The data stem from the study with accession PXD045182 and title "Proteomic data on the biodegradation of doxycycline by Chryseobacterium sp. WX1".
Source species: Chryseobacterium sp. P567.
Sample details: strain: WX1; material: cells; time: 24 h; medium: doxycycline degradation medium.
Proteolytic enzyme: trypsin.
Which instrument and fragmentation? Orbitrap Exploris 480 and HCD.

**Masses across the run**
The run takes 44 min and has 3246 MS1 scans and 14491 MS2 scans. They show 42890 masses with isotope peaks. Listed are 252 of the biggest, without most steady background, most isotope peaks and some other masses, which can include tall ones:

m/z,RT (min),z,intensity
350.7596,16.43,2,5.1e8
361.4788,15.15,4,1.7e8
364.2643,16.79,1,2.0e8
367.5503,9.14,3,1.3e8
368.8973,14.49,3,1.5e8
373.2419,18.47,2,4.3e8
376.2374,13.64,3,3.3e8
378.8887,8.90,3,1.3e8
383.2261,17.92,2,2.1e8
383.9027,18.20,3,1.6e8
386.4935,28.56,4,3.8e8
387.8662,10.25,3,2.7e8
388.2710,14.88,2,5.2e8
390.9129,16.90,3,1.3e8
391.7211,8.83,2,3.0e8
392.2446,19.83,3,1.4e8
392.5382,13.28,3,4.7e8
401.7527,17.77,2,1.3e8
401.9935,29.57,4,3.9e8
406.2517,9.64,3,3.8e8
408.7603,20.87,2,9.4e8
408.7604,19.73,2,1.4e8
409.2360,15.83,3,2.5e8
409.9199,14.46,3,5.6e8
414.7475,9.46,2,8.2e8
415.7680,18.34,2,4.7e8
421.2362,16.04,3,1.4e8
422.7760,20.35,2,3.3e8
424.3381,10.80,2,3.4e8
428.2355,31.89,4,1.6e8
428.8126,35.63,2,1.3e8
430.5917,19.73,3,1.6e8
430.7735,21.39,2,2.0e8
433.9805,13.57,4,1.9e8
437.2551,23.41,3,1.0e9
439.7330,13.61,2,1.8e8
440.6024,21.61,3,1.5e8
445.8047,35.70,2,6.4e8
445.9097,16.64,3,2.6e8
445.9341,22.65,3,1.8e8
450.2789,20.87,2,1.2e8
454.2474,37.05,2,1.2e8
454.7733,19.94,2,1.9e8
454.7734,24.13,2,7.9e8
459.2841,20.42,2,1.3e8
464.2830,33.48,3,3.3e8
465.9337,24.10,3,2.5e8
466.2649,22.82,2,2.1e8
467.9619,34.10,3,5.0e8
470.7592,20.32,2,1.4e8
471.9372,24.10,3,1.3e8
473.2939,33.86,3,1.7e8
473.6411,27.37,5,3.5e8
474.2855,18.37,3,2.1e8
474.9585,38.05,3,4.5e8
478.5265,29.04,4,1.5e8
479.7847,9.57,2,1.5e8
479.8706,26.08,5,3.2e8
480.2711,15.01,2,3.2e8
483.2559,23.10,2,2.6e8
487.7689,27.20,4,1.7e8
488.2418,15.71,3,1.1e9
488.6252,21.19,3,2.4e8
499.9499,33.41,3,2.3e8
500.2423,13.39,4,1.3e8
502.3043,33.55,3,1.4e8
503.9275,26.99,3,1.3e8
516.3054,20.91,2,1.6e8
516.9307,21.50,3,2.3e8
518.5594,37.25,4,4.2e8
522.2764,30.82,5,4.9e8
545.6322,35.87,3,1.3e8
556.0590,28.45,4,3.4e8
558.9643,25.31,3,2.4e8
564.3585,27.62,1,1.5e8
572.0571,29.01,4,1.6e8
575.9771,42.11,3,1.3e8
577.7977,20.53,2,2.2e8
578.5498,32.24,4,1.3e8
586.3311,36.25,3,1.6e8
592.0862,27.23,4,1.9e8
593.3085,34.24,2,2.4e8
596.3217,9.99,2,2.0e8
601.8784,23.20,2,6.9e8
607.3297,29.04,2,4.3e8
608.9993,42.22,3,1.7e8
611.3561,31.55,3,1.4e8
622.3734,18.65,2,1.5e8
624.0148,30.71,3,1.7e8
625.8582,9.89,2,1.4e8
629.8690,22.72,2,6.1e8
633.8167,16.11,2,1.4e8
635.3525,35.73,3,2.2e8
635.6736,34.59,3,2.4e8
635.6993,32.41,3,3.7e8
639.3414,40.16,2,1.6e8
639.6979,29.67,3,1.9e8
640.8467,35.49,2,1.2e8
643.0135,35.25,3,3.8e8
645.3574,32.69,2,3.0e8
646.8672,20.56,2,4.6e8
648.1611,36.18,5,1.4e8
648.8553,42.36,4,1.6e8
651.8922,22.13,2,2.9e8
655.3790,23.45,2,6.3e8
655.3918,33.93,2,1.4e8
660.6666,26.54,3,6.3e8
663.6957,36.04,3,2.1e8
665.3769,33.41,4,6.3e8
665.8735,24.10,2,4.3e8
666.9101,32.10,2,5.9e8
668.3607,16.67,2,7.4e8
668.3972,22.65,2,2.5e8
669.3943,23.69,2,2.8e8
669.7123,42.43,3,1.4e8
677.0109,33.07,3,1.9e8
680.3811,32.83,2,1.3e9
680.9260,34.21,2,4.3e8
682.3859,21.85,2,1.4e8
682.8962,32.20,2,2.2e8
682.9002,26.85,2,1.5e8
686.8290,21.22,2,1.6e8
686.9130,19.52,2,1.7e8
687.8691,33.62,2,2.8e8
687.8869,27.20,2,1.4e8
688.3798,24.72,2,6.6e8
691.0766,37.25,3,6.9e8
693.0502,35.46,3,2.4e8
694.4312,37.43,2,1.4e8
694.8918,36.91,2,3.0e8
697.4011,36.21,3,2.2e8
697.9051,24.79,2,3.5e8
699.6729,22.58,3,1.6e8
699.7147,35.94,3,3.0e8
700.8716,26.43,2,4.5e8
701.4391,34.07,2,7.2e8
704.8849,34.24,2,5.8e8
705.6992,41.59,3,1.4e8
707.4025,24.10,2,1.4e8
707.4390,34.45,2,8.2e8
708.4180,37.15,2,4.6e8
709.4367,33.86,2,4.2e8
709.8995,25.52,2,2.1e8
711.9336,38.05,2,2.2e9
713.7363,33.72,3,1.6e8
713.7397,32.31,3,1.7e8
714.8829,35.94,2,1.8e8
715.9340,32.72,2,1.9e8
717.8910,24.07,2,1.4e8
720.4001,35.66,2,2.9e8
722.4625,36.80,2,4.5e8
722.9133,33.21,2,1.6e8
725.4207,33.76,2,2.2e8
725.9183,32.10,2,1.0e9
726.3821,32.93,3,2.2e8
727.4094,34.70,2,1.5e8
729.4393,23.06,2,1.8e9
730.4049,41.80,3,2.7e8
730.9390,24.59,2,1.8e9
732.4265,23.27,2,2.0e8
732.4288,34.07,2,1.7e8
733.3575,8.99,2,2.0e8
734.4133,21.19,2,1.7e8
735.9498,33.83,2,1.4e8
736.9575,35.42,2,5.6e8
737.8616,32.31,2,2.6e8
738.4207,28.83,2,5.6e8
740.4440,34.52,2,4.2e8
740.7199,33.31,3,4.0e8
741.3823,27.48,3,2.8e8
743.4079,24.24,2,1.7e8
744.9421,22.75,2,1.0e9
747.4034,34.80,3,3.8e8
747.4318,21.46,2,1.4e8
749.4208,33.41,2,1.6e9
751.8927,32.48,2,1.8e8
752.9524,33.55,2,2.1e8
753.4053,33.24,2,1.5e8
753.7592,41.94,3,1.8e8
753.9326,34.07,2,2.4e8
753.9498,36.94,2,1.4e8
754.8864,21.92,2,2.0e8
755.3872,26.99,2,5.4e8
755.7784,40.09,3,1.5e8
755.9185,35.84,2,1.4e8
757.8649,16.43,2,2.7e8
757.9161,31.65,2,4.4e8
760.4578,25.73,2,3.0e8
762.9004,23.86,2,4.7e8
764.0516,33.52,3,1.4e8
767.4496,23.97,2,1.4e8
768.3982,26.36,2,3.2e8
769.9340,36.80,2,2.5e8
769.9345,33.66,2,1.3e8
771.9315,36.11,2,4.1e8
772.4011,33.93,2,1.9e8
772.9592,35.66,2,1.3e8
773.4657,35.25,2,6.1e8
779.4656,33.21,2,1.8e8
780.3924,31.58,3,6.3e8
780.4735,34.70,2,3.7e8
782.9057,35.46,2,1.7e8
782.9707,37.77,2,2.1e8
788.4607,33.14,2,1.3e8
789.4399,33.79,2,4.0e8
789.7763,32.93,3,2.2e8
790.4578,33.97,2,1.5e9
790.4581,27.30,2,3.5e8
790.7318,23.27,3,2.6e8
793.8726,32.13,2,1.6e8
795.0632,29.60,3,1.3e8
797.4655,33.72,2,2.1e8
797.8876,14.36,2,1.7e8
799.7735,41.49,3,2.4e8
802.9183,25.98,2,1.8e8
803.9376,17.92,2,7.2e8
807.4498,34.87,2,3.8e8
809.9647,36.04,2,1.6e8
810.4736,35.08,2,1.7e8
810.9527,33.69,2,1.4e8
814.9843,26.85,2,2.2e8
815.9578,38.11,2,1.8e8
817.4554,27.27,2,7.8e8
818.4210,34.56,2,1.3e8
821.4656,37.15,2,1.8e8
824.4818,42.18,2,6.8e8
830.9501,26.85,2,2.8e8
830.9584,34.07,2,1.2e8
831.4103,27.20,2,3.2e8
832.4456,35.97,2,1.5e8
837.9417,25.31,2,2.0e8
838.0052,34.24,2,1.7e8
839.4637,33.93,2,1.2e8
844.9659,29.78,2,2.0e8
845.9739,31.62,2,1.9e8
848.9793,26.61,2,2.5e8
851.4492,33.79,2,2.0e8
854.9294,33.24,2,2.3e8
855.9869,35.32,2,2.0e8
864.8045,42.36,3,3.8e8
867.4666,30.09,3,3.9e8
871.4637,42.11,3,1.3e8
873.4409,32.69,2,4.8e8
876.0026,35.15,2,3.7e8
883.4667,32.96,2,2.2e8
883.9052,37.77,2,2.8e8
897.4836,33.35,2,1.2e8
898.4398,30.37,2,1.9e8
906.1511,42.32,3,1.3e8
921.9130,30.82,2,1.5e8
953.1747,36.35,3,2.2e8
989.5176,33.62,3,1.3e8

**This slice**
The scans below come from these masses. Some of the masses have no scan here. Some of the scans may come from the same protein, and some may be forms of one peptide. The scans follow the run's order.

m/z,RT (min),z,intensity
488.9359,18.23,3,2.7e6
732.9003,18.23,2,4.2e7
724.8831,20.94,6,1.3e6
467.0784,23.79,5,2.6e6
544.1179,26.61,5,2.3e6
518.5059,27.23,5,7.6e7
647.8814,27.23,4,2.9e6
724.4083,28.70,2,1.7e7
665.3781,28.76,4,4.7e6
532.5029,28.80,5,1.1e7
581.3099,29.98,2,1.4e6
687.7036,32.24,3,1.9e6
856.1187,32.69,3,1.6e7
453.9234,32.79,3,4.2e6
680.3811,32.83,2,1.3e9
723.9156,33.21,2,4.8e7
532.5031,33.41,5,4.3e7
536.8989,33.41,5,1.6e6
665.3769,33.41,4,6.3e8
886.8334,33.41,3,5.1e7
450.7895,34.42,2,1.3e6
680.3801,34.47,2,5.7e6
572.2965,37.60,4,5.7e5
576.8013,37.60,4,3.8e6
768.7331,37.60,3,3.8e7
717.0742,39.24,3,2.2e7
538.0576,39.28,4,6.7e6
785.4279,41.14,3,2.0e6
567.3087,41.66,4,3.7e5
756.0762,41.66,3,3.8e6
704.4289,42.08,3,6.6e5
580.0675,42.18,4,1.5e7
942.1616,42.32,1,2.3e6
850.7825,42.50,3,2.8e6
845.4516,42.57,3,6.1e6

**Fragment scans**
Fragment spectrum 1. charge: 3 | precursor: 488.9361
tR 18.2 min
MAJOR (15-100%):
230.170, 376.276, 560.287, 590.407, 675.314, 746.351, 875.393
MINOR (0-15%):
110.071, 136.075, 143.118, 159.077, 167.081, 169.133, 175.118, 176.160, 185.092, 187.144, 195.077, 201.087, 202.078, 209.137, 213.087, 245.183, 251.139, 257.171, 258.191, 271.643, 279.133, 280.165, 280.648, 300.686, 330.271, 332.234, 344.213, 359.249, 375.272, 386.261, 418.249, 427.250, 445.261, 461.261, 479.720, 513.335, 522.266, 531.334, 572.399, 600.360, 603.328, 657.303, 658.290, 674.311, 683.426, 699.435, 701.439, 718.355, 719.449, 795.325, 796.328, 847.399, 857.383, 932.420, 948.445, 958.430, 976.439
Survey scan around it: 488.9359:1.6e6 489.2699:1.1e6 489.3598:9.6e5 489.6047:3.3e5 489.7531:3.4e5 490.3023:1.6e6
Annotated peaks: 376.276 y1; 245.183 y2^2; 590.407 y3; 719.449 y4; 344.213 b1; 445.261 b2; 560.287 b3; 675.314 b4; 746.351 b5; 875.393 b6; 976.439 b7; 359.249 y1-NH3; 572.399 y3-H2O; 701.439 y4-H2O; 427.250 b2-H2O; 657.303 b4-H2O; 658.290 b4-NH3; 857.383 b6-H2O; 958.430 b7-H2O; 718.355 a5; 847.399 a6; 948.445 a7; 201.087 int(AE); 230.170 tag ion
Sequence: (tmt)-NTDDAETIK(tmt)
Confidence: secure, 99%
Runners-up: none

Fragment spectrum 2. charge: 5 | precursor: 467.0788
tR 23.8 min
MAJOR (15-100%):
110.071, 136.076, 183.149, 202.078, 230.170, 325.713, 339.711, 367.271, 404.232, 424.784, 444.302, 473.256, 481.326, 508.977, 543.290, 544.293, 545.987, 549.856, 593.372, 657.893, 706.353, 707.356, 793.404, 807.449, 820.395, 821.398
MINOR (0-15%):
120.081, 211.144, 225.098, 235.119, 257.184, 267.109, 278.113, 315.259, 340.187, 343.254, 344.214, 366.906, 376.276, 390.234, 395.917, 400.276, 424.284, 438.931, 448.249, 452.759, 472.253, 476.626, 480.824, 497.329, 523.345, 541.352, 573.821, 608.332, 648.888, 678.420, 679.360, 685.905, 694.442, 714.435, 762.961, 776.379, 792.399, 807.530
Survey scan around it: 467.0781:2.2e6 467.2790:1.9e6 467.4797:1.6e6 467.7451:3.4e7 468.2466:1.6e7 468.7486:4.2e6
Annotated peaks: 376.276 y1; 367.271 y2^2; 424.784 y3^2; 481.326 y4^2; 549.856 y5^2; 366.906 y5^3; 593.372 y6^2; 395.917 y6^3; 657.893 y7^2; 438.931 y7^3; 714.435 y8^2; 476.626 y8^3; 762.961 y9^2; 508.977 y9^3; 343.254 b1; 444.302 b2; 541.352 b3; 678.420 b4; 339.711 b4^2; 807.449 b5; 404.232 b5^2; 452.759 b6^2; 573.821 b8^2; 648.888 y7-H2O^2; 523.345 b3-H2O; 608.332 b9-H2O^2; 315.259 a1; 183.149 int(PL-CO); 211.144 int(PL); 225.098 int(SH); 235.119 int(PH); 267.109 int(HE); 340.187 int(EPL); 110.071 H immonium; 230.170 tag ion
Sequence: (tmt)-LTPHEPLESHIDK(tmt)K(tmt)
Confidence: secure, 99%
Runners-up: none

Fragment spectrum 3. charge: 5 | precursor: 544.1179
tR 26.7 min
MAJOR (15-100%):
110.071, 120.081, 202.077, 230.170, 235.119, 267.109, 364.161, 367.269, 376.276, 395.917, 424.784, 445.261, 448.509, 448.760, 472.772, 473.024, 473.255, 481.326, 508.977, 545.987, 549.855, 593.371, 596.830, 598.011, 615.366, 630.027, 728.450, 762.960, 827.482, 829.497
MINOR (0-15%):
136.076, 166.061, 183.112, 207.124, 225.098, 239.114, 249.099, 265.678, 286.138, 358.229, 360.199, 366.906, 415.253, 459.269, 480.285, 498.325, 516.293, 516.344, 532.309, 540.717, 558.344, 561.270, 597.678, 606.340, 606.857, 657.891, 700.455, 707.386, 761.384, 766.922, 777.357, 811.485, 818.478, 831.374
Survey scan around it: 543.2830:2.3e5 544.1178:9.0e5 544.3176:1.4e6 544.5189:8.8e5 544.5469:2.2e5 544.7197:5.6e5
Against scan 2, the neutral mass is about 385.20 Da heavier. The peaks in common include scan 2's y4^2, y5^2, y5^3, y6^2, y6^3, y7^2, y9^2 and y9^3. Moved by the same mass, divided by the ion's charge: that scan's b1 to 728.450 (b5 here), b2 to 829.497 (b6 here), b4^2 to 532.309 (b8^2 here), b5^2 to 596.830 (b9^2 here).
Annotated peaks: 376.276 y1; 367.269 y2^2; 424.784 y3^2; 481.326 y4^2; 549.855 y5^2; 366.906 y5^3; 593.371 y6^2; 395.917 y6^3; 657.891 y7^2; 762.960 y9^2; 508.977 y9^3; 827.482 y10^2; 597.678 y11^3; 630.027 y12^3; 358.229 b1; 445.261 b2; 558.344 b3; 615.366 b4; 728.450 b5; 829.497 b6; 532.309 b8^2; 596.830 b9^2; 818.478 y10-H2O^2; 811.485 b6-H2O; 700.455 a5; 540.717 precursor-NH3^5; 207.124 int(PH-CO); 225.098 int(SH); 235.119 int(PH); 239.114 int(HE-CO); 249.099 int(HE-H2O); 267.109 int(HE); 364.161 int(PHE); 110.071 H immonium; 230.170 tag ion; 598.011 y11^3+i
Sequence: (tmt)-QSIGLTPHEPLESHIDK(tmt)K(tmt)
Confidence: secure, 99%
Runners-up: none

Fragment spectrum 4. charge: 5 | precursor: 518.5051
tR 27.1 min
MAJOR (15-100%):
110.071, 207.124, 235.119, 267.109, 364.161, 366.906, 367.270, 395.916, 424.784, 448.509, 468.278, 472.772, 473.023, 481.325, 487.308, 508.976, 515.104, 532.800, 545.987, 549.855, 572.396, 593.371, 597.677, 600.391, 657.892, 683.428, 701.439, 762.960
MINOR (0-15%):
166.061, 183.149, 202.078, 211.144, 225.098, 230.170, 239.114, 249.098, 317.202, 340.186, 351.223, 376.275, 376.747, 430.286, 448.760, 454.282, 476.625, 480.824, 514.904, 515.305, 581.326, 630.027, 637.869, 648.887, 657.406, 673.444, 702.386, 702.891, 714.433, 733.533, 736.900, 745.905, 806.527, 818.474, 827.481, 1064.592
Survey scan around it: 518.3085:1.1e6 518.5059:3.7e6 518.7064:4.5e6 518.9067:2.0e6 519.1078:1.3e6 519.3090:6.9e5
Against scan 3, this peptide measures about 128.06 Da lighter. Recurring here: scan 3's y6^2, y6^3, y7^2, y9^2, y9^3, y10^2, y11^3 and y12^3. Shifted by that mass: scan 3's b2 to 317.202 (b1 here), b3 to 430.286 (b2 here), b4 to 487.308 (b3 here), b5 to 600.391 (b4 here), b6 to 701.439 (b5 here).
Annotated peaks: 376.275 y1; 733.533 y2; 367.270 y2^2; 424.784 y3^2; 481.325 y4^2; 549.855 y5^2; 366.906 y5^3; 593.371 y6^2; 395.916 y6^3; 657.892 y7^2; 714.433 y8^2; 476.625 y8^3; 762.960 y9^2; 508.976 y9^3; 827.481 y10^2; 597.677 y11^3; 630.027 y12^3; 317.202 b1; 430.286 b2; 487.308 b3; 600.391 b4; 701.439 b5; 468.278 b7^2; 1064.592 b8; 532.800 b8^2; 581.326 b9^2; 637.869 b10^2; 702.386 b11^2; 745.905 b12^2; 648.887 y7-H2O^2; 818.474 y10-H2O^2; 683.428 b5-H2O; 736.900 b12-H2O^2; 572.396 a4; 673.444 a5; 514.904 precursor-H2O^5; 515.104 precursor-NH3^5; 183.149 int(PL-CO); 207.124 int(PH-CO); 211.144 int(PL); 225.098 int(SH); 235.119 int(PH); 239.114 int(HE-CO); 249.098 int(HE-H2O); 267.109 int(HE); 340.186 int(EPL); 364.161 int(PHE); 110.071 H immonium; 230.170 tag ion; 515.305 precursor-NH3^5+i; 702.891 b11^2+i
Sequence: (tmt)-SIGLTPHEPLESHIDK(tmt)K(tmt)
Confidence: secure, 99%
Runners-up: none

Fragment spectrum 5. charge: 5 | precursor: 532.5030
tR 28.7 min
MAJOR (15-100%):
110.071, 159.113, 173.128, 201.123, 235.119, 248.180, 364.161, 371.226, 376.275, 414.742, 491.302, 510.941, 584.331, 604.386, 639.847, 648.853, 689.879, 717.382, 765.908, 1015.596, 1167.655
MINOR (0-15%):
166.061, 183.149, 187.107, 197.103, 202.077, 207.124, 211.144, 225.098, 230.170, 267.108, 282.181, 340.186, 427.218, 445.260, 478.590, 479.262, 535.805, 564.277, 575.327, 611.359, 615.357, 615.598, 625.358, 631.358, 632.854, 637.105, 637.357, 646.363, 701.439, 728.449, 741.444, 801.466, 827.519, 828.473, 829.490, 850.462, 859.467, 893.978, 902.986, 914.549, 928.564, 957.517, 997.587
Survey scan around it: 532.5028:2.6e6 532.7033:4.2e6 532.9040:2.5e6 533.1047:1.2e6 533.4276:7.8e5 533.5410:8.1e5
Annotated peaks: 376.275 y1; 491.302 y2; 604.386 y3; 741.444 y4; 371.226 y4^2; 828.473 y5; 414.742 y5^2; 957.517 y6; 479.262 y6^2; 535.805 y7^2; 1167.655 y8; 584.331 y8^2; 648.853 y9^2; 717.382 y10^2; 478.590 y10^3; 765.908 y11^2; 510.941 y11^3; 914.549 b7; 575.327 y8-H2O^2; 639.847 y9-H2O^2; 159.113 int(SV-CO); 173.128 int(SI-CO); 183.149 int(PL-CO); 187.107 int(SV); 197.103 int(SH-CO); 201.123 int(SI); 207.124 int(PH-CO); 211.144 int(PL); 225.098 int(SH); 235.119 int(PH); 267.108 int(HE); 340.186 int(EPL); 364.161 int(PHE); 427.218 int(PLES); 564.277 int(PLESH); 110.071 H immonium; 230.170 tag ion
Sequence: (tmt)-ISVQSIGLTPHEPLESHIDK(tmt)
Confidence: probable, 95%
Runners-up: (tmt)-ISVQSIGTLPHEPLESHIDK(tmt) - outside chance, 5%
The peaks leave doubt about the order of one residue pair.

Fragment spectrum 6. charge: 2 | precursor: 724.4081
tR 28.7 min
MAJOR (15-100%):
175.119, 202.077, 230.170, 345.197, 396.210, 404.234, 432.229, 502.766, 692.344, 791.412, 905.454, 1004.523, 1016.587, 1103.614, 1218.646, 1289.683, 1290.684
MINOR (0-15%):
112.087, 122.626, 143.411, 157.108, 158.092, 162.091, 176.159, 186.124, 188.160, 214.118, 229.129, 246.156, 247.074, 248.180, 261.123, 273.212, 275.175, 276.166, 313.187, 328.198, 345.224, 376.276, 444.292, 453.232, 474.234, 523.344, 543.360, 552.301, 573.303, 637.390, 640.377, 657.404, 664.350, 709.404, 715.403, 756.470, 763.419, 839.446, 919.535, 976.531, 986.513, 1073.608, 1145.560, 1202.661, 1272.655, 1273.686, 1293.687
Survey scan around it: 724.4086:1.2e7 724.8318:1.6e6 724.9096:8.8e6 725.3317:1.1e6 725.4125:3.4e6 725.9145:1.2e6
Annotated peaks: 175.119 y1; 246.156 y2; 345.224 y3; 444.292 y4; 543.360 y5; 657.404 y6; 756.470 y7; 919.535 y8; 1016.587 y9; 345.197 b1; 432.229 b2; 692.344 b4; 791.412 b5; 905.454 b6; 1004.523 b7; 1202.661 b9; 1273.686 b10; 157.108 y1-H2O; 158.092 y1-NH3; 229.129 y2-NH3; 328.198 y3-NH3; 640.377 y6-NH3; 986.513 b7-H2O; 404.234 a2; 664.350 a4; 763.419 a5; 976.531 a7; 715.403 precursor-H2O^2; 186.124 int(VN-CO); 214.118 int(VN); 261.123 int(PY); 313.187 int(VNV); 474.234 int(PYVN); 573.303 int(PYVNV); 112.087 R-NH3 immonium; 230.170 tag ion
Sequence: (tmt)-DSPYVNVVVAR
Confidence: secure, 99%
Runners-up: none

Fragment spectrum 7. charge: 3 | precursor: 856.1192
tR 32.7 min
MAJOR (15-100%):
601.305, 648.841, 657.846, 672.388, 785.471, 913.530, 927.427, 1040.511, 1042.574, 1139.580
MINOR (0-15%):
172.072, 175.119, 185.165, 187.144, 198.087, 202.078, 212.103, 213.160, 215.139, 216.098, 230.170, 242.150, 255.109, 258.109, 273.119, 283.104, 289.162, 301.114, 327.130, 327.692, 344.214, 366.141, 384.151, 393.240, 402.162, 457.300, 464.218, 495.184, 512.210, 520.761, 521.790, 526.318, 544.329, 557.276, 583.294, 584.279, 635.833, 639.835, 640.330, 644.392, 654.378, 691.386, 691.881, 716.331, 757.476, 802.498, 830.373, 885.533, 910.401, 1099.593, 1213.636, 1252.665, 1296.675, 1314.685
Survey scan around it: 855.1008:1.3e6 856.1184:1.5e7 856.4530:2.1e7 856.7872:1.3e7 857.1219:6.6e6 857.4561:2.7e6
Annotated peaks: 175.119 y1; 289.162 y3; 601.305 y6; 716.331 y7; 830.373 y8; 927.427 y9; 464.218 y9^2; 1040.511 y10; 520.761 y10^2; 1139.580 y11; 1252.665 y12; 344.214 b1; 457.300 b2; 544.329 b3; 672.388 b4; 785.471 b5; 913.530 b6; 1042.574 b7; 1099.593 b8; 1213.636 b9; 1314.685 b10; 583.294 y6-H2O; 584.279 y6-NH3; 910.401 y9-NH3; 526.318 b3-H2O; 654.378 b4-H2O; 1296.675 b10-H2O; 644.392 a4; 757.476 a5; 885.533 a6; 172.072 int(GN); 185.165 int(IV-CO); 187.144 int(TI-CO); 198.087 int(SQ-H2O); 212.103 int(PN); 213.160 int(IV); 215.139 int(TI); 216.098 int(SQ); 242.150 int(QL); 255.109 int(GNT-H2O); 258.109 int(QE); 273.119 int(GNT); 283.104 int(EGN-H2O); 301.114 int(EGN); 327.130 int(PND); 402.162 int(EGNT); 230.170 tag ion
Sequence: (tmt)-NISQLQEGNTIVIPNDPTNGGR
Confidence: secure, 99%
Runners-up: none

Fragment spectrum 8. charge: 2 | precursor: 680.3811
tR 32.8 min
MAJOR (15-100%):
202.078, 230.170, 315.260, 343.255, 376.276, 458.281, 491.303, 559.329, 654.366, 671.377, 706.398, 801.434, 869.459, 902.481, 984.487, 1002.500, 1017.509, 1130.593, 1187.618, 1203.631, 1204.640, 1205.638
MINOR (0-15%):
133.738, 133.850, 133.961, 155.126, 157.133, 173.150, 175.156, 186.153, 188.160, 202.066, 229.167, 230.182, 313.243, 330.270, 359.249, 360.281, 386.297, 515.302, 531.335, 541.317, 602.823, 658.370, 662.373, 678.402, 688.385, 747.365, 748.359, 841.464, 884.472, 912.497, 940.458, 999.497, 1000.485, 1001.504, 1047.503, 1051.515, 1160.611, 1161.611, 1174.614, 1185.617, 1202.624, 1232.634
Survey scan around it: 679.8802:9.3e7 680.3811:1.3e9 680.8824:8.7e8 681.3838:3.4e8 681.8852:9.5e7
Annotated peaks: 376.276 y1; 491.303 y2; 654.366 y3; 801.434 y4; 902.481 y5; 1017.509 y6; 343.255 b1; 458.281 b2; 559.329 b3; 706.398 b4; 869.459 b5; 984.487 b6; 359.249 y1-NH3; 884.472 y5-H2O; 999.497 y6-H2O; 1000.485 y6-NH3; 541.317 b3-H2O; 688.385 b4-H2O; 315.260 a1; 531.335 a3; 678.402 a4; 841.464 a5; 671.377 precursor-H2O^2; 230.170 tag ion
Sequence: (tmt)-LDTFYDK(tmt)
Confidence: secure, 99%
Runners-up: none

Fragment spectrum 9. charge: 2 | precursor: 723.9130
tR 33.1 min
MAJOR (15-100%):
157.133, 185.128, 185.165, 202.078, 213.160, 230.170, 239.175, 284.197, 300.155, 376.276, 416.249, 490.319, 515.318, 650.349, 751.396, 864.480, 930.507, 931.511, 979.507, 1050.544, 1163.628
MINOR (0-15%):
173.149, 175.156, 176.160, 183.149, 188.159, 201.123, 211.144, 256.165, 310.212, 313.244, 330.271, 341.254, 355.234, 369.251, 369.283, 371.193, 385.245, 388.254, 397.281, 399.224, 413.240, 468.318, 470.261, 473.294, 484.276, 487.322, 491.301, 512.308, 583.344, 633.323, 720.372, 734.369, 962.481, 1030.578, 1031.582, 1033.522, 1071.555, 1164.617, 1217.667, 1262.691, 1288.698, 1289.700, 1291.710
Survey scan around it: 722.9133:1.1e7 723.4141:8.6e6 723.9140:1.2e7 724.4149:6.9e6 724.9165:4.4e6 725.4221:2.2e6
Annotated peaks: 376.276 y1; 490.319 y2; 650.349 y3; 751.396 y4; 864.480 y5; 979.507 y6; 1050.544 y7; 1163.628 y8; 1262.691 y9; 185.128 b2; 284.197 b3; 397.281 b4; 468.318 b5; 583.344 b6; 1071.555 b10; 473.294 y2-NH3; 633.323 y3-NH3; 734.369 y4-NH3; 962.481 y6-NH3; 1033.522 y7-NH3; 157.133 a2; 369.283 a4; 185.165 int(LV-CO); 213.160 int(LV); 300.155 int(LAD); 399.224 int(VLAD); 413.240 int(LADI); 230.170 tag ion
Sequence: ALVLADITC(cam)NK(tmt)
Confidence: secure, 99%
Runners-up: none

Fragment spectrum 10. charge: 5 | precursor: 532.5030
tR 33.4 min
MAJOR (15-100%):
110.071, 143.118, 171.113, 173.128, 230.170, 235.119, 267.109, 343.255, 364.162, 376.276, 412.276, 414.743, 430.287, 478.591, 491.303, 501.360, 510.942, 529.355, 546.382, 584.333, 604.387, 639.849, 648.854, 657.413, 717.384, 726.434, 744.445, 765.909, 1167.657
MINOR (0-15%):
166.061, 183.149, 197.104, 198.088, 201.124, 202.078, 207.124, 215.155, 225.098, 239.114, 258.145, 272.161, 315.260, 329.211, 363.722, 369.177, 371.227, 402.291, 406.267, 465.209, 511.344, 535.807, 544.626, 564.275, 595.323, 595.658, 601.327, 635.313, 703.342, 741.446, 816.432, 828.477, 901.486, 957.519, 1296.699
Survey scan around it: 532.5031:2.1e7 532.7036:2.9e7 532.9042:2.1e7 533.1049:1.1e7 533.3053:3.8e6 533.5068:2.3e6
Same precursor as scan 5, but 5 min later. Shared peaks include that scan's y7^2, y8, y8^2, y9^2, y10^2, y10^3, y11^2 and y11^3.
Annotated peaks: 376.276 y1; 491.303 y2; 604.387 y3; 741.446 y4; 371.227 y4^2; 828.477 y5; 414.743 y5^2; 957.519 y6; 535.807 y7^2; 1167.657 y8; 584.333 y8^2; 1296.699 y9; 648.854 y9^2; 717.384 y10^2; 478.591 y10^3; 765.909 y11^2; 510.942 y11^3; 816.432 y12^2; 544.626 y12^3; 901.486 y14^2; 601.327 y14^3; 343.255 b1; 430.287 b2; 529.355 b3; 657.413 b4; 744.445 b5; 639.849 y9-H2O^2; 412.276 b2-H2O; 511.344 b3-H2O; 726.434 b5-H2O; 315.260 a1; 402.291 a2; 501.360 a3; 143.118 int(IG-CO); 171.113 int(IG); 173.128 int(SI-CO); 197.104 int(SH-CO); 201.124 int(SI); 207.124 int(PH-CO); 225.098 int(SH); 235.119 int(PH); 239.114 int(HE-CO); 258.145 int(SIG); 267.109 int(HE); 272.161 int(GLT); 364.162 int(PHE); 465.209 int(TPHE); 564.275 int(PLESH); 703.342 int(PHEPLE); 110.071 H immonium; 230.170 tag ion
Sequence: (tmt)-ISVQSIGLTPHEPLESHIDK(tmt)
Confidence: secure, 99%
Runners-up: none

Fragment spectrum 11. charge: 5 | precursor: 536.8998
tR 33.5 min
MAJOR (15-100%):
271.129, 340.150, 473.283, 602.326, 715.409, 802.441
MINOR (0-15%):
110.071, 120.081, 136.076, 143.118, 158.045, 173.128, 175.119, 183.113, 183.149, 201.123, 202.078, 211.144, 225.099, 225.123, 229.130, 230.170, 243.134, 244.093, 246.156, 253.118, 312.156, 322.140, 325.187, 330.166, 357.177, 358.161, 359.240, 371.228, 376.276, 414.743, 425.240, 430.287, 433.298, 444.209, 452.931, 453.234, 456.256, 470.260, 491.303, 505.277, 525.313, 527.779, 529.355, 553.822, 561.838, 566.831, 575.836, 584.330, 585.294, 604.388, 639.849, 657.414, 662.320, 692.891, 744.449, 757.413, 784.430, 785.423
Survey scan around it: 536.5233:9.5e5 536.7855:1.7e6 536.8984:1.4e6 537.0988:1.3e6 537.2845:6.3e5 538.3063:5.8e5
Against scan 5, this peptide measures about 21.98 Da heavier. The peaks in common include scan 5's y1, y2, y3, y4^2, y5^2 and y8^2.
Annotated peaks: 376.276 y1; 491.303 y2; 246.156 y2^2; 604.388 y3; 371.228 y4^2; 414.743 y5^2; 584.330 y8^2; 430.287 b2; 529.355 b3; 657.414 b4; 744.449 b5; 757.413 b12^2; 470.260 y6-H2O^2; 110.071 H immonium; 230.170 tag ion
Sequence: (tmt)-ISVQSIGLTPHEPLESHIDK(tmt) and a sodium ion in place of a proton (+21.982 Da), position not fixed by the fragments
Confidence: probable, 90%
Runners-up: none

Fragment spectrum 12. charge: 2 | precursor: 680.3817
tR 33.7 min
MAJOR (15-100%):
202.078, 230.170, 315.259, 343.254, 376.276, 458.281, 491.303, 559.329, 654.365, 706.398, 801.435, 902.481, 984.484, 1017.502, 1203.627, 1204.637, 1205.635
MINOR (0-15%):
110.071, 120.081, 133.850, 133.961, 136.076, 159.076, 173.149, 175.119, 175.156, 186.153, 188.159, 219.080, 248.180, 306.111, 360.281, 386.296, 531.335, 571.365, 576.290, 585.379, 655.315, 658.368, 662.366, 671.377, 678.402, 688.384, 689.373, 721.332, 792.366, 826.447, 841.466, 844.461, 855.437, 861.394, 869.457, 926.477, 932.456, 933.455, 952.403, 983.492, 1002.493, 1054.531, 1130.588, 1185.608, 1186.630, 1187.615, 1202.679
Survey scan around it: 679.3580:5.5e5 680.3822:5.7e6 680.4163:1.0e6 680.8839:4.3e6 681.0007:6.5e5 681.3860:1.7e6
The same precursor as scan 8. The peaks in common include scan 8's b5, b6, y1, y2, y3, y4, y5 and y6.
Annotated peaks: 376.276 y1; 491.303 y2; 654.365 y3; 801.435 y4; 902.481 y5; 1017.502 y6; 343.254 b1; 458.281 b2; 559.329 b3; 706.398 b4; 869.457 b5; 984.484 b6; 688.384 b4-H2O; 315.259 a1; 531.335 a3; 678.402 a4; 841.466 a5; 671.377 precursor-H2O^2; 120.081 F immonium; 136.076 Y immonium; 230.170 tag ion
Sequence: (tmt)-LDTFYDK(tmt)
Confidence: secure, 99%
Runners-up: none

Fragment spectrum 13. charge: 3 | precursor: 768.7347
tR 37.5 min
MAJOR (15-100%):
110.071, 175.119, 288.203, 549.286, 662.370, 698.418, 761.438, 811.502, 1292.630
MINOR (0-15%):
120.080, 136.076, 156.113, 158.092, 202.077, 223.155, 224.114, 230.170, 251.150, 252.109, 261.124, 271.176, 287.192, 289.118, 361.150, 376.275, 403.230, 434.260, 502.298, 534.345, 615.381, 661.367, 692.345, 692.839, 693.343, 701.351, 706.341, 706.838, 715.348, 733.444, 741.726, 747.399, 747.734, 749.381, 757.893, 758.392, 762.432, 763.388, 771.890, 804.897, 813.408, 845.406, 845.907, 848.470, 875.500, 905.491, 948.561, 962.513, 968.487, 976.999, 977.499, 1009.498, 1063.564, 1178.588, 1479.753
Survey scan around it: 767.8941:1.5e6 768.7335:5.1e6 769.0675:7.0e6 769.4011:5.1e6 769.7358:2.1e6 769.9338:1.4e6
Annotated peaks: 175.119 y1; 288.203 y2; 403.230 y3; 502.298 y4; 615.381 y5; 875.500 y7; 1009.498 y18^2; 287.192 b1; 434.260 b2; 549.286 b3; 662.370 b4; 761.438 b5; 848.470 b6; 905.491 b7; 962.513 b8; 1063.564 b9; 1178.588 b10; 1292.630 b11; 715.348 b12^2; 771.890 b13^2; 845.406 b14^2; 158.092 y1-NH3; 271.176 y2-NH3; 698.418 y6-CH4SO; 811.502 y7-CH4SO; 948.561 y8-CH4SO; 1479.753 y14-CH4SO; 813.408 y15-NH3^2; 977.499 y18-CH4SO^2; 706.341 b12-H2O^2; 706.838 b12-NH3^2; 733.444 a5; 747.399 precursor-CH4SO^3; 223.155 int(HL-CO); 224.114 int(NH-CO); 251.150 int(HL); 252.109 int(NH); 110.071 H immonium; 120.080 F immonium; 230.170 tag ion; 747.734 precursor-CH4SO^3+i; 845.907 b14^2+i
Sequence: (tmt)-GFDIVSGGTDNHLM(ox)LVDLR
Confidence: secure, 99%
Runners-up: none

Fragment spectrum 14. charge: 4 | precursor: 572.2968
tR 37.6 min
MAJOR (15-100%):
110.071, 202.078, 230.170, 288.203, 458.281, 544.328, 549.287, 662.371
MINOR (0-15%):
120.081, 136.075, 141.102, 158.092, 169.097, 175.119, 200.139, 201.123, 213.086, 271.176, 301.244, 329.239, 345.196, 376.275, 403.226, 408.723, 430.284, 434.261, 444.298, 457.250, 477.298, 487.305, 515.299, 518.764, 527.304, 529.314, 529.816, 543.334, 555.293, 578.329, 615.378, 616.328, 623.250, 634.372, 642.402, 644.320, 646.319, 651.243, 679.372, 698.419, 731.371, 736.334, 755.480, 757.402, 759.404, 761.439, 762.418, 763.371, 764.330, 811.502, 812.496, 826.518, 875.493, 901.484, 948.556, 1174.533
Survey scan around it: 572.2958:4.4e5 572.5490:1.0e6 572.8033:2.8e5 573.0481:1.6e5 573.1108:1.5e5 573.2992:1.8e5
Annotated peaks: 175.119 y1; 288.203 y2; 403.226 y3; 615.378 y5; 762.418 y6; 875.493 y7; 763.371 y14^2; 434.261 b2; 549.287 b3; 662.371 b4; 761.439 b5; 158.092 y1-NH3; 271.176 y2-NH3; 698.419 y6-CH4SO; 811.502 y7-CH4SO; 948.556 y8-CH4SO; 555.293 y9-NH3^2; 731.371 y14-CH4SO^2; 634.372 a4; 110.071 H immonium; 120.081 F immonium; 230.170 tag ion
Sequence: (tmt)-GFDIVSGGT(-h2o)DNHLM(ox)LVDLR
Confidence: uncertain, 40%
Runners-up: (tmt)-GFDIVS(-h2o)GGTDNHLM(ox)LVDLR - outside chance, 25%; (tmt)-GFDIVSGGTD(-h2o)NHLM(ox)LVDLR - outside chance, 15%
Too few site-determining ions to place the modification firmly.

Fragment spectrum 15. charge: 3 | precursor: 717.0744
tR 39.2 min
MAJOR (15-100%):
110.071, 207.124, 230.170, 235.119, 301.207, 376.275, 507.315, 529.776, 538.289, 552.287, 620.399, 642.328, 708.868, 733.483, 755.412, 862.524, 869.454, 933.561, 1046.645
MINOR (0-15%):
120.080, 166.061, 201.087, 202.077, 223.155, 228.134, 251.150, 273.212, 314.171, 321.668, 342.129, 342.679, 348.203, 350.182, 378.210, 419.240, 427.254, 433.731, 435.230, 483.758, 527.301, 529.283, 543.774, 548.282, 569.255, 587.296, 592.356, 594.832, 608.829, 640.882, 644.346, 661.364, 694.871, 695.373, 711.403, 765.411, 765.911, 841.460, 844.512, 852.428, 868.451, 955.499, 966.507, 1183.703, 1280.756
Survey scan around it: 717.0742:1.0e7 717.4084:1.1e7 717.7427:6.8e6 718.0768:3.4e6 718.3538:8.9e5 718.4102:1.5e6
Annotated peaks: 376.275 y1; 507.315 y2; 620.399 y3; 733.483 y4; 862.524 y5; 933.561 y6; 1046.645 y7; 1183.703 y8; 592.356 y8^2; 1280.756 y9; 640.882 y9^2; 301.207 b1; 527.301 b3; 642.328 b4; 755.412 b5; 869.454 b6; 966.507 b7; 552.287 b8^2; 608.829 b9^2; 644.346 b10^2; 708.868 b11^2; 765.411 b12^2; 844.512 y5-H2O; 852.428 b6-NH3; 543.774 b8-NH3^2; 273.212 a1; 841.460 a6; 711.403 precursor-NH3^3; 201.087 int(AE); 207.124 int(PH-CO); 223.155 int(HL-CO); 228.134 int(LN); 235.119 int(PH); 251.150 int(HL); 314.171 int(LAE); 342.129 int(PED); 348.203 int(PHL); 419.240 int(PHLA); 427.254 int(LAEI); 548.282 int(PHLAE); 569.255 int(PEDLN); 661.364 int(PHLAEI); 110.071 H immonium; 230.170 tag ion; 765.911 b12^2+i
Sequence: (tmt)-APEDLNPHLAEIIMK(tmt)
Confidence: secure, 99%
Runners-up: none

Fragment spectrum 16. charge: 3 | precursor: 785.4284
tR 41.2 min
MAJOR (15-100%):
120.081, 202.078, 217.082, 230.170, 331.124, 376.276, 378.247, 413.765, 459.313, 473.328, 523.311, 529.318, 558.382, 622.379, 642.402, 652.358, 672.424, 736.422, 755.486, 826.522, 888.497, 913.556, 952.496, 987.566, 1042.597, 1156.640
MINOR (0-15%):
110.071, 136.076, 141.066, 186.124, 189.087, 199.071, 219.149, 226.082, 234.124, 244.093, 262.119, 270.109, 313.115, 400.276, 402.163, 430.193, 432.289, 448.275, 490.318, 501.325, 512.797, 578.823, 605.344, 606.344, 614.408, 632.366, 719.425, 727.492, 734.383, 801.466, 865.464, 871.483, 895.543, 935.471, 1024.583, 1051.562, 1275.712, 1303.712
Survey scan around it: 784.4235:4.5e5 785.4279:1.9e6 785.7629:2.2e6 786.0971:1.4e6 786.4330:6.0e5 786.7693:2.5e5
Annotated peaks: 376.276 y1; 523.311 y2; 622.379 y3; 736.422 y4; 865.464 y5; 952.496 y6; 1051.562 y7; 400.276 b2; 529.318 b3; 642.402 b4; 755.486 b5; 826.522 b6; 913.556 b7; 1042.597 b8; 1156.640 b9; 1303.712 b10; 459.313 y2-CH4SO; 558.382 y3-CH4SO; 672.424 y4-CH4SO; 801.466 y5-CH4SO; 888.497 y6-CH4SO; 935.471 y6-NH3; 987.566 y7-CH4SO; 895.543 b7-H2O; 1024.583 b8-H2O; 501.325 a3; 614.408 a4; 727.492 a5; 1275.712 a10; 189.087 int(SE-CO); 199.071 int(SE-H2O); 217.082 int(SE); 226.082 int(EN-H2O); 234.124 int(NF-CO); 244.093 int(EN); 262.119 int(NF); 313.115 int(SEN-H2O); 331.124 int(SEN); 402.163 int(ASEN); 430.193 int(VSEN); 120.081 F immonium; 230.170 tag ion
Sequence: (tmt)-GLELIASENFVSENVM(ox)K(tmt)
Confidence: secure, 99%
Runners-up: none

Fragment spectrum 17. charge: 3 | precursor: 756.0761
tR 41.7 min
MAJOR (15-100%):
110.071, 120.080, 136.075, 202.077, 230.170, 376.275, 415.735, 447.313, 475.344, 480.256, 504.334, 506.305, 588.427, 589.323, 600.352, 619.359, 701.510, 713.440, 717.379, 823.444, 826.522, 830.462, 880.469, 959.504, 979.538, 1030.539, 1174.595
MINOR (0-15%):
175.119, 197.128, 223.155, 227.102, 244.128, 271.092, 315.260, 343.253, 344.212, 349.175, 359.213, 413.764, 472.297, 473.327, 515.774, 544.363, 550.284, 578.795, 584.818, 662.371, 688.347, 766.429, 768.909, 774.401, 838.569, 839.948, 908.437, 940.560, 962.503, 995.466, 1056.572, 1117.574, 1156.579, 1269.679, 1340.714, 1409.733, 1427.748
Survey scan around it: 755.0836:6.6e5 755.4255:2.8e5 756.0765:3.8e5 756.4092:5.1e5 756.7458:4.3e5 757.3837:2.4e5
Annotated peaks: 376.275 y1; 447.313 y2; 504.334 y3; 619.359 y4; 766.429 y5; 823.444 y6; 880.469 y7; 979.538 y8; 343.253 b1; 589.323 b3; 717.379 b4; 830.462 b5; 959.504 b6; 1030.539 b7; 1117.574 b8; 1174.595 b9; 1156.579 b9-H2O; 1269.679 b10-H2O; 315.260 a1; 120.080 F immonium; 230.170 tag ion
Sequence: (tmt)-IMDQLEASGIVGGFN(deam)GAK(tmt)
Confidence: secure, 99%
Runners-up: none

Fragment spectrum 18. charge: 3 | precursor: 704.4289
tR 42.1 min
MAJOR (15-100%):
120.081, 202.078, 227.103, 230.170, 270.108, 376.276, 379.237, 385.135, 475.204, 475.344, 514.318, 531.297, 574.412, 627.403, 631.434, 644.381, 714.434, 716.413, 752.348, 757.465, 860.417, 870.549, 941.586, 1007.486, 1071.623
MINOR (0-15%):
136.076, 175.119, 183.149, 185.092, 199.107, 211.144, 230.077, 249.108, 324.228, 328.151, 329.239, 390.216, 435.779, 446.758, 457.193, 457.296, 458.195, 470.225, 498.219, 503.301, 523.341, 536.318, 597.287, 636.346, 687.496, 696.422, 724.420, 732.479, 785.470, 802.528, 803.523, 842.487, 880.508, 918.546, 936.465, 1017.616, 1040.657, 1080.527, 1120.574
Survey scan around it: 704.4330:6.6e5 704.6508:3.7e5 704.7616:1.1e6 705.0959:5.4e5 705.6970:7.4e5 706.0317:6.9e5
Annotated peaks: 376.276 y1; 475.344 y2; 574.412 y3; 687.496 y4; 802.528 y5; 1071.623 y8; 536.318 y8^2; 531.297 b3; 644.381 b4; 757.465 b5; 870.549 b6; 941.586 b7; 1040.657 b8; 503.301 a3; 270.108 int(PGD); 385.135 int(PGDD); 498.219 int(PGDDI); 597.287 int(PGDDIV); 230.170 tag ion
Sequence: (tmt)-TAEIILAVPGDDIVVK(tmt)
Confidence: secure, 99%
Runners-up: none
Another precursor seems to contribute: (tmt)-IDSGEEFIIGVNSFK(tmt) (3+), giving 523.341 y2; 724.420 y4; 860.417 b6; 880.508 y6; 1007.486 b7; 1120.574 b8

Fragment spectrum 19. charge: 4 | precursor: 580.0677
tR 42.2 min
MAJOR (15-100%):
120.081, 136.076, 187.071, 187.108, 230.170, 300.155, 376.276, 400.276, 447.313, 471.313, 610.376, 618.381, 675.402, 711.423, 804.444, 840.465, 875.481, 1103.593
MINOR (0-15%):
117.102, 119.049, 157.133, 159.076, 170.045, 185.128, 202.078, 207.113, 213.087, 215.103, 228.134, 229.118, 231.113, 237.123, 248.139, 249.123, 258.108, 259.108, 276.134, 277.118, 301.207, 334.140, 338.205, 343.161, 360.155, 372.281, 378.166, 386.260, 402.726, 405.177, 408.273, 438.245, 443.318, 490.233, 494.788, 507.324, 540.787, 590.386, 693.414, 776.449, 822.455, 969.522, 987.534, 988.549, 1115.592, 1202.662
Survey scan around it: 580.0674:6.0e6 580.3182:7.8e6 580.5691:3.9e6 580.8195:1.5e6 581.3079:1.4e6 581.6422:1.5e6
Annotated peaks: 376.276 y1; 447.313 y2; 610.376 y3; 711.423 y4; 301.207 b1; 400.276 b2; 471.313 b3; 618.381 b4; 675.402 b5; 804.444 b6; 875.481 b7; 1103.593 b9; 693.414 y4-H2O; 372.281 a2; 443.318 a3; 590.386 a4; 776.449 a6; 157.133 int(AL-CO); 159.076 int(GE-CO); 185.128 int(AL); 187.071 int(GE); 229.118 int(LD); 248.139 int(QF-CO); 258.108 int(GEA); 276.134 int(QF); 300.155 int(ALD); 334.140 int(FGE); 405.177 int(AFGE); 120.081 F immonium; 136.076 Y immonium; 230.170 tag ion
Sequence: (tmt)-AVAFGEALDDQFLTYAK(tmt)
Confidence: secure, 99%
Runners-up: none

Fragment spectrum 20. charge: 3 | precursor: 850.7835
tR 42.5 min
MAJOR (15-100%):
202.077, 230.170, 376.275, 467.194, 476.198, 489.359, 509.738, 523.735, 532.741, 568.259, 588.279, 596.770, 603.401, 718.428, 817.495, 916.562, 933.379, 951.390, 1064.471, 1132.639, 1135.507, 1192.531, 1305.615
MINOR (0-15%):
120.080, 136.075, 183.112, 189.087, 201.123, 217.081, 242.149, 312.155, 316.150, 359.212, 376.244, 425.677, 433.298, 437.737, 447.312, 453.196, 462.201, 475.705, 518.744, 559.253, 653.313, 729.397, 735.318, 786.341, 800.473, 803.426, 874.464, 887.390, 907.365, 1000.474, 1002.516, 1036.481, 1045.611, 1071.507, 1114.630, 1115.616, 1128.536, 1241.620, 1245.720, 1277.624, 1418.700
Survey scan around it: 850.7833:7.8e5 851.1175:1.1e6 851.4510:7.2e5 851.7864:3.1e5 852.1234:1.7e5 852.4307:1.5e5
Annotated peaks: 376.275 y1; 489.359 y2; 603.401 y3; 718.428 y4; 817.495 y5; 916.562 y6; 1045.611 y7; 1132.639 y8; 1245.720 y9; 800.473 y13^2; 359.212 b1; 588.279 b3; 735.318 b4; 951.390 b6; 1064.471 b7; 1135.507 b8; 1192.531 b9; 1305.615 b10; 1418.700 b11; 1114.630 y8-H2O; 1115.616 y8-NH3; 786.341 b5-CH4SO; 887.390 b6-CH4SO; 933.379 b6-H2O; 1000.474 b7-CH4SO; 1071.507 b8-CH4SO; 1128.536 b9-CH4SO; 1241.620 b10-CH4SO; 1036.481 a7; 1277.624 a10; 183.112 int(IS-H2O); 189.087 int(DT-CO); 201.123 int(IS); 217.081 int(DT); 242.149 int(IAG); 316.150 int(SEV); 230.170 tag ion
Sequence: (tmt)-ENDM(ox)DTIAGLISEVVDNIK(tmt)
Confidence: secure, 99%
Runners-up: none

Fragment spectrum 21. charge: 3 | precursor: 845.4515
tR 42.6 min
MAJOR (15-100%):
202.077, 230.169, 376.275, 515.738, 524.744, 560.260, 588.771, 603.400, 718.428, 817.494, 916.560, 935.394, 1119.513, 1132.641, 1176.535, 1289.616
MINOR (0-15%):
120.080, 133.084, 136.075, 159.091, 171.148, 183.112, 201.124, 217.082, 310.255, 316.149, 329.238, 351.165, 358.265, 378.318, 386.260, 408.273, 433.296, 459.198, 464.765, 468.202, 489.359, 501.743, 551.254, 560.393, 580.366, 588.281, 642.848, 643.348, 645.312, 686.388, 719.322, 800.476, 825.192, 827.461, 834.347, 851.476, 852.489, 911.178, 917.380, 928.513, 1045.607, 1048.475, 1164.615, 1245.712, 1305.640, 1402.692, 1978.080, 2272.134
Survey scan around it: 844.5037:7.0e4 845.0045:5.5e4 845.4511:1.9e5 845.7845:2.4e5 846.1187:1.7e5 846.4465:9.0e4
Relative to scan 20, the neutral mass is about 16.00 Da lighter. The peaks in common include scan 20's y3, y4, y5, y6, y7, y8, y9 and y13^2. Moved by the same mass: that scan's b4 to 719.322, b6 to 935.394, b7 to 1048.475, b8 to 1119.513, b9 to 1176.535.
Annotated peaks: 376.275 y1; 489.359 y2; 603.400 y3; 718.428 y4; 817.494 y5; 916.560 y6; 1045.607 y7; 1132.641 y8; 1245.712 y9; 800.476 y13^2; 588.281 b3; 719.322 b4; 834.347 b5; 935.394 b6; 1048.475 b7; 1119.513 b8; 1176.535 b9; 1289.616 b10; 1402.692 b11; 358.265 y1-H2O; 917.380 b6-H2O; 183.112 int(IS-H2O); 201.124 int(IS); 217.082 int(DT); 316.149 int(SEV); 230.169 tag ion
Sequence: (tmt)-ENDMDTIAGLISEVVDNIK(tmt)
Confidence: secure, 99%
Runners-up: none

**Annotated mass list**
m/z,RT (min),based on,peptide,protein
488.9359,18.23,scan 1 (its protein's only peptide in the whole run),(tmt)-NTDDAETIK(tmt),gmk (rests on one peptide)
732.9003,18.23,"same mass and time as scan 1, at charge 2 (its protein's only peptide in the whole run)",(tmt)-NTDDAETIK(tmt),gmk (rests on one peptide)
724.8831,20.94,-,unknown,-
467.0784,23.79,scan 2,(tmt)-LTPHEPLESHIDK(tmt)K(tmt),Ribosome-associated translation inhibitor RaiA (A0A411DI38)
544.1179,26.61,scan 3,(tmt)-QSIGLTPHEPLESHIDK(tmt)K(tmt),Ribosome-associated translation inhibitor RaiA (A0A411DI38)
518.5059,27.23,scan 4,(tmt)-SIGLTPHEPLESHIDK(tmt)K(tmt),Ribosome-associated translation inhibitor RaiA (A0A411DI38)
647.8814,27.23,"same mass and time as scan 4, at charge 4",(tmt)-SIGLTPHEPLESHIDK(tmt)K(tmt),Ribosome-associated translation inhibitor RaiA (A0A411DI38)
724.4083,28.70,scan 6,(tmt)-DSPYVNVVVAR,metQ
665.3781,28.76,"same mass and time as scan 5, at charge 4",(tmt)-ISVQSIGLTPHEPLESHIDK(tmt),Ribosome-associated translation inhibitor RaiA (A0A411DI38)
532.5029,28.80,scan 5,(tmt)-ISVQSIGLTPHEPLESHIDK(tmt),Ribosome-associated translation inhibitor RaiA (A0A411DI38)
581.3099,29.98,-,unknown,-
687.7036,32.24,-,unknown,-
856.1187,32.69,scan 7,(tmt)-NISQLQEGNTIVIPNDPTNGGR,metQ
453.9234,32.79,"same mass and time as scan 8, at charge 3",(tmt)-LDTFYDK(tmt),Ribosome-associated translation inhibitor RaiA (A0A411DI38)
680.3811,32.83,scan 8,(tmt)-LDTFYDK(tmt),Ribosome-associated translation inhibitor RaiA (A0A411DI38)
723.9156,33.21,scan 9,ALVLADITC(cam)NK(tmt),glyA
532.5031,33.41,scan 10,(tmt)-ISVQSIGLTPHEPLESHIDK(tmt),Ribosome-associated translation inhibitor RaiA (A0A411DI38)
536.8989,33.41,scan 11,"(tmt)-ISVQSIGLTPHEPLESHIDK(tmt), carrying a sodium ion in place of a proton (+21.982 Da) at an undetermined site",Ribosome-associated translation inhibitor RaiA (A0A411DI38)
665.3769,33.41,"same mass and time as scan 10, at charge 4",(tmt)-ISVQSIGLTPHEPLESHIDK(tmt),Ribosome-associated translation inhibitor RaiA (A0A411DI38)
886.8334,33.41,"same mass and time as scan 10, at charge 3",(tmt)-ISVQSIGLTPHEPLESHIDK(tmt),Ribosome-associated translation inhibitor RaiA (A0A411DI38)
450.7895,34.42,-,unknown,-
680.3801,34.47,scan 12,(tmt)-LDTFYDK(tmt),Ribosome-associated translation inhibitor RaiA (A0A411DI38)
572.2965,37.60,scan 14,(tmt)-GFDIVSGGT(-h2o)DNHLM(ox)LVDLR (site uncertain),glyA
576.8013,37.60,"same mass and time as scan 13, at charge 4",(tmt)-GFDIVSGGTDNHLM(ox)LVDLR,glyA
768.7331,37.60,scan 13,(tmt)-GFDIVSGGTDNHLM(ox)LVDLR,glyA
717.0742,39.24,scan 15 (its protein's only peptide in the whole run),(tmt)-APEDLNPHLAEIIMK(tmt),4-alpha-glucanotransferase (A0A411DSE1) (rests on one peptide)
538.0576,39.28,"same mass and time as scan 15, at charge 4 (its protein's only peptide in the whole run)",(tmt)-APEDLNPHLAEIIMK(tmt),4-alpha-glucanotransferase (A0A411DSE1) (rests on one peptide)
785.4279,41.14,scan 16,(tmt)-GLELIASENFVSENVM(ox)K(tmt),glyA
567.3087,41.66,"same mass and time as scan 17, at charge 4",(tmt)-IMDQLEASGIVGGFN(deam)GAK(tmt),DNA translocase FtsK (A0A411DTH7)
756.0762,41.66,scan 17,(tmt)-IMDQLEASGIVGGFN(deam)GAK(tmt),DNA translocase FtsK (A0A411DTH7)
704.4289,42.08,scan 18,(tmt)-TAEIILAVPGDDIVVK(tmt),Ribosome-associated translation inhibitor RaiA (A0A411DI38)
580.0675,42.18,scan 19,(tmt)-AVAFGEALDDQFLTYAK(tmt),a variant or close relative of glyA
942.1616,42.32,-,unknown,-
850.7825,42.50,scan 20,(tmt)-ENDM(ox)DTIAGLISEVVDNIK(tmt),glyA
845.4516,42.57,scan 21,(tmt)-ENDMDTIAGLISEVVDNIK(tmt),glyA

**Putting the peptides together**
- Scans 2, 3, 4, 5, 8, 10, 11, 12 and 18: 6 peptides of Ribosome-associated translation inhibitor RaiA (EU348_02205, A0A411DI38, Chryseobacterium indologenes). These scans cover residues 3-23, 27-33 and 53-68 of its 96 residues.
- Scans 6 and 7: 2 peptides of Lipoprotein (metQ, A0A0N1KTY5, Chryseobacterium indologenes). These scans cover residues 120-141 and 221-231 of its 268 residues.
- Scans 9, 13, 14, 16, 19, 20 and 21: 5 peptides of Serine hydroxymethyltransferase (glyA, A0AAD0YTT6, Chryseobacterium indologenes) or of its close relatives.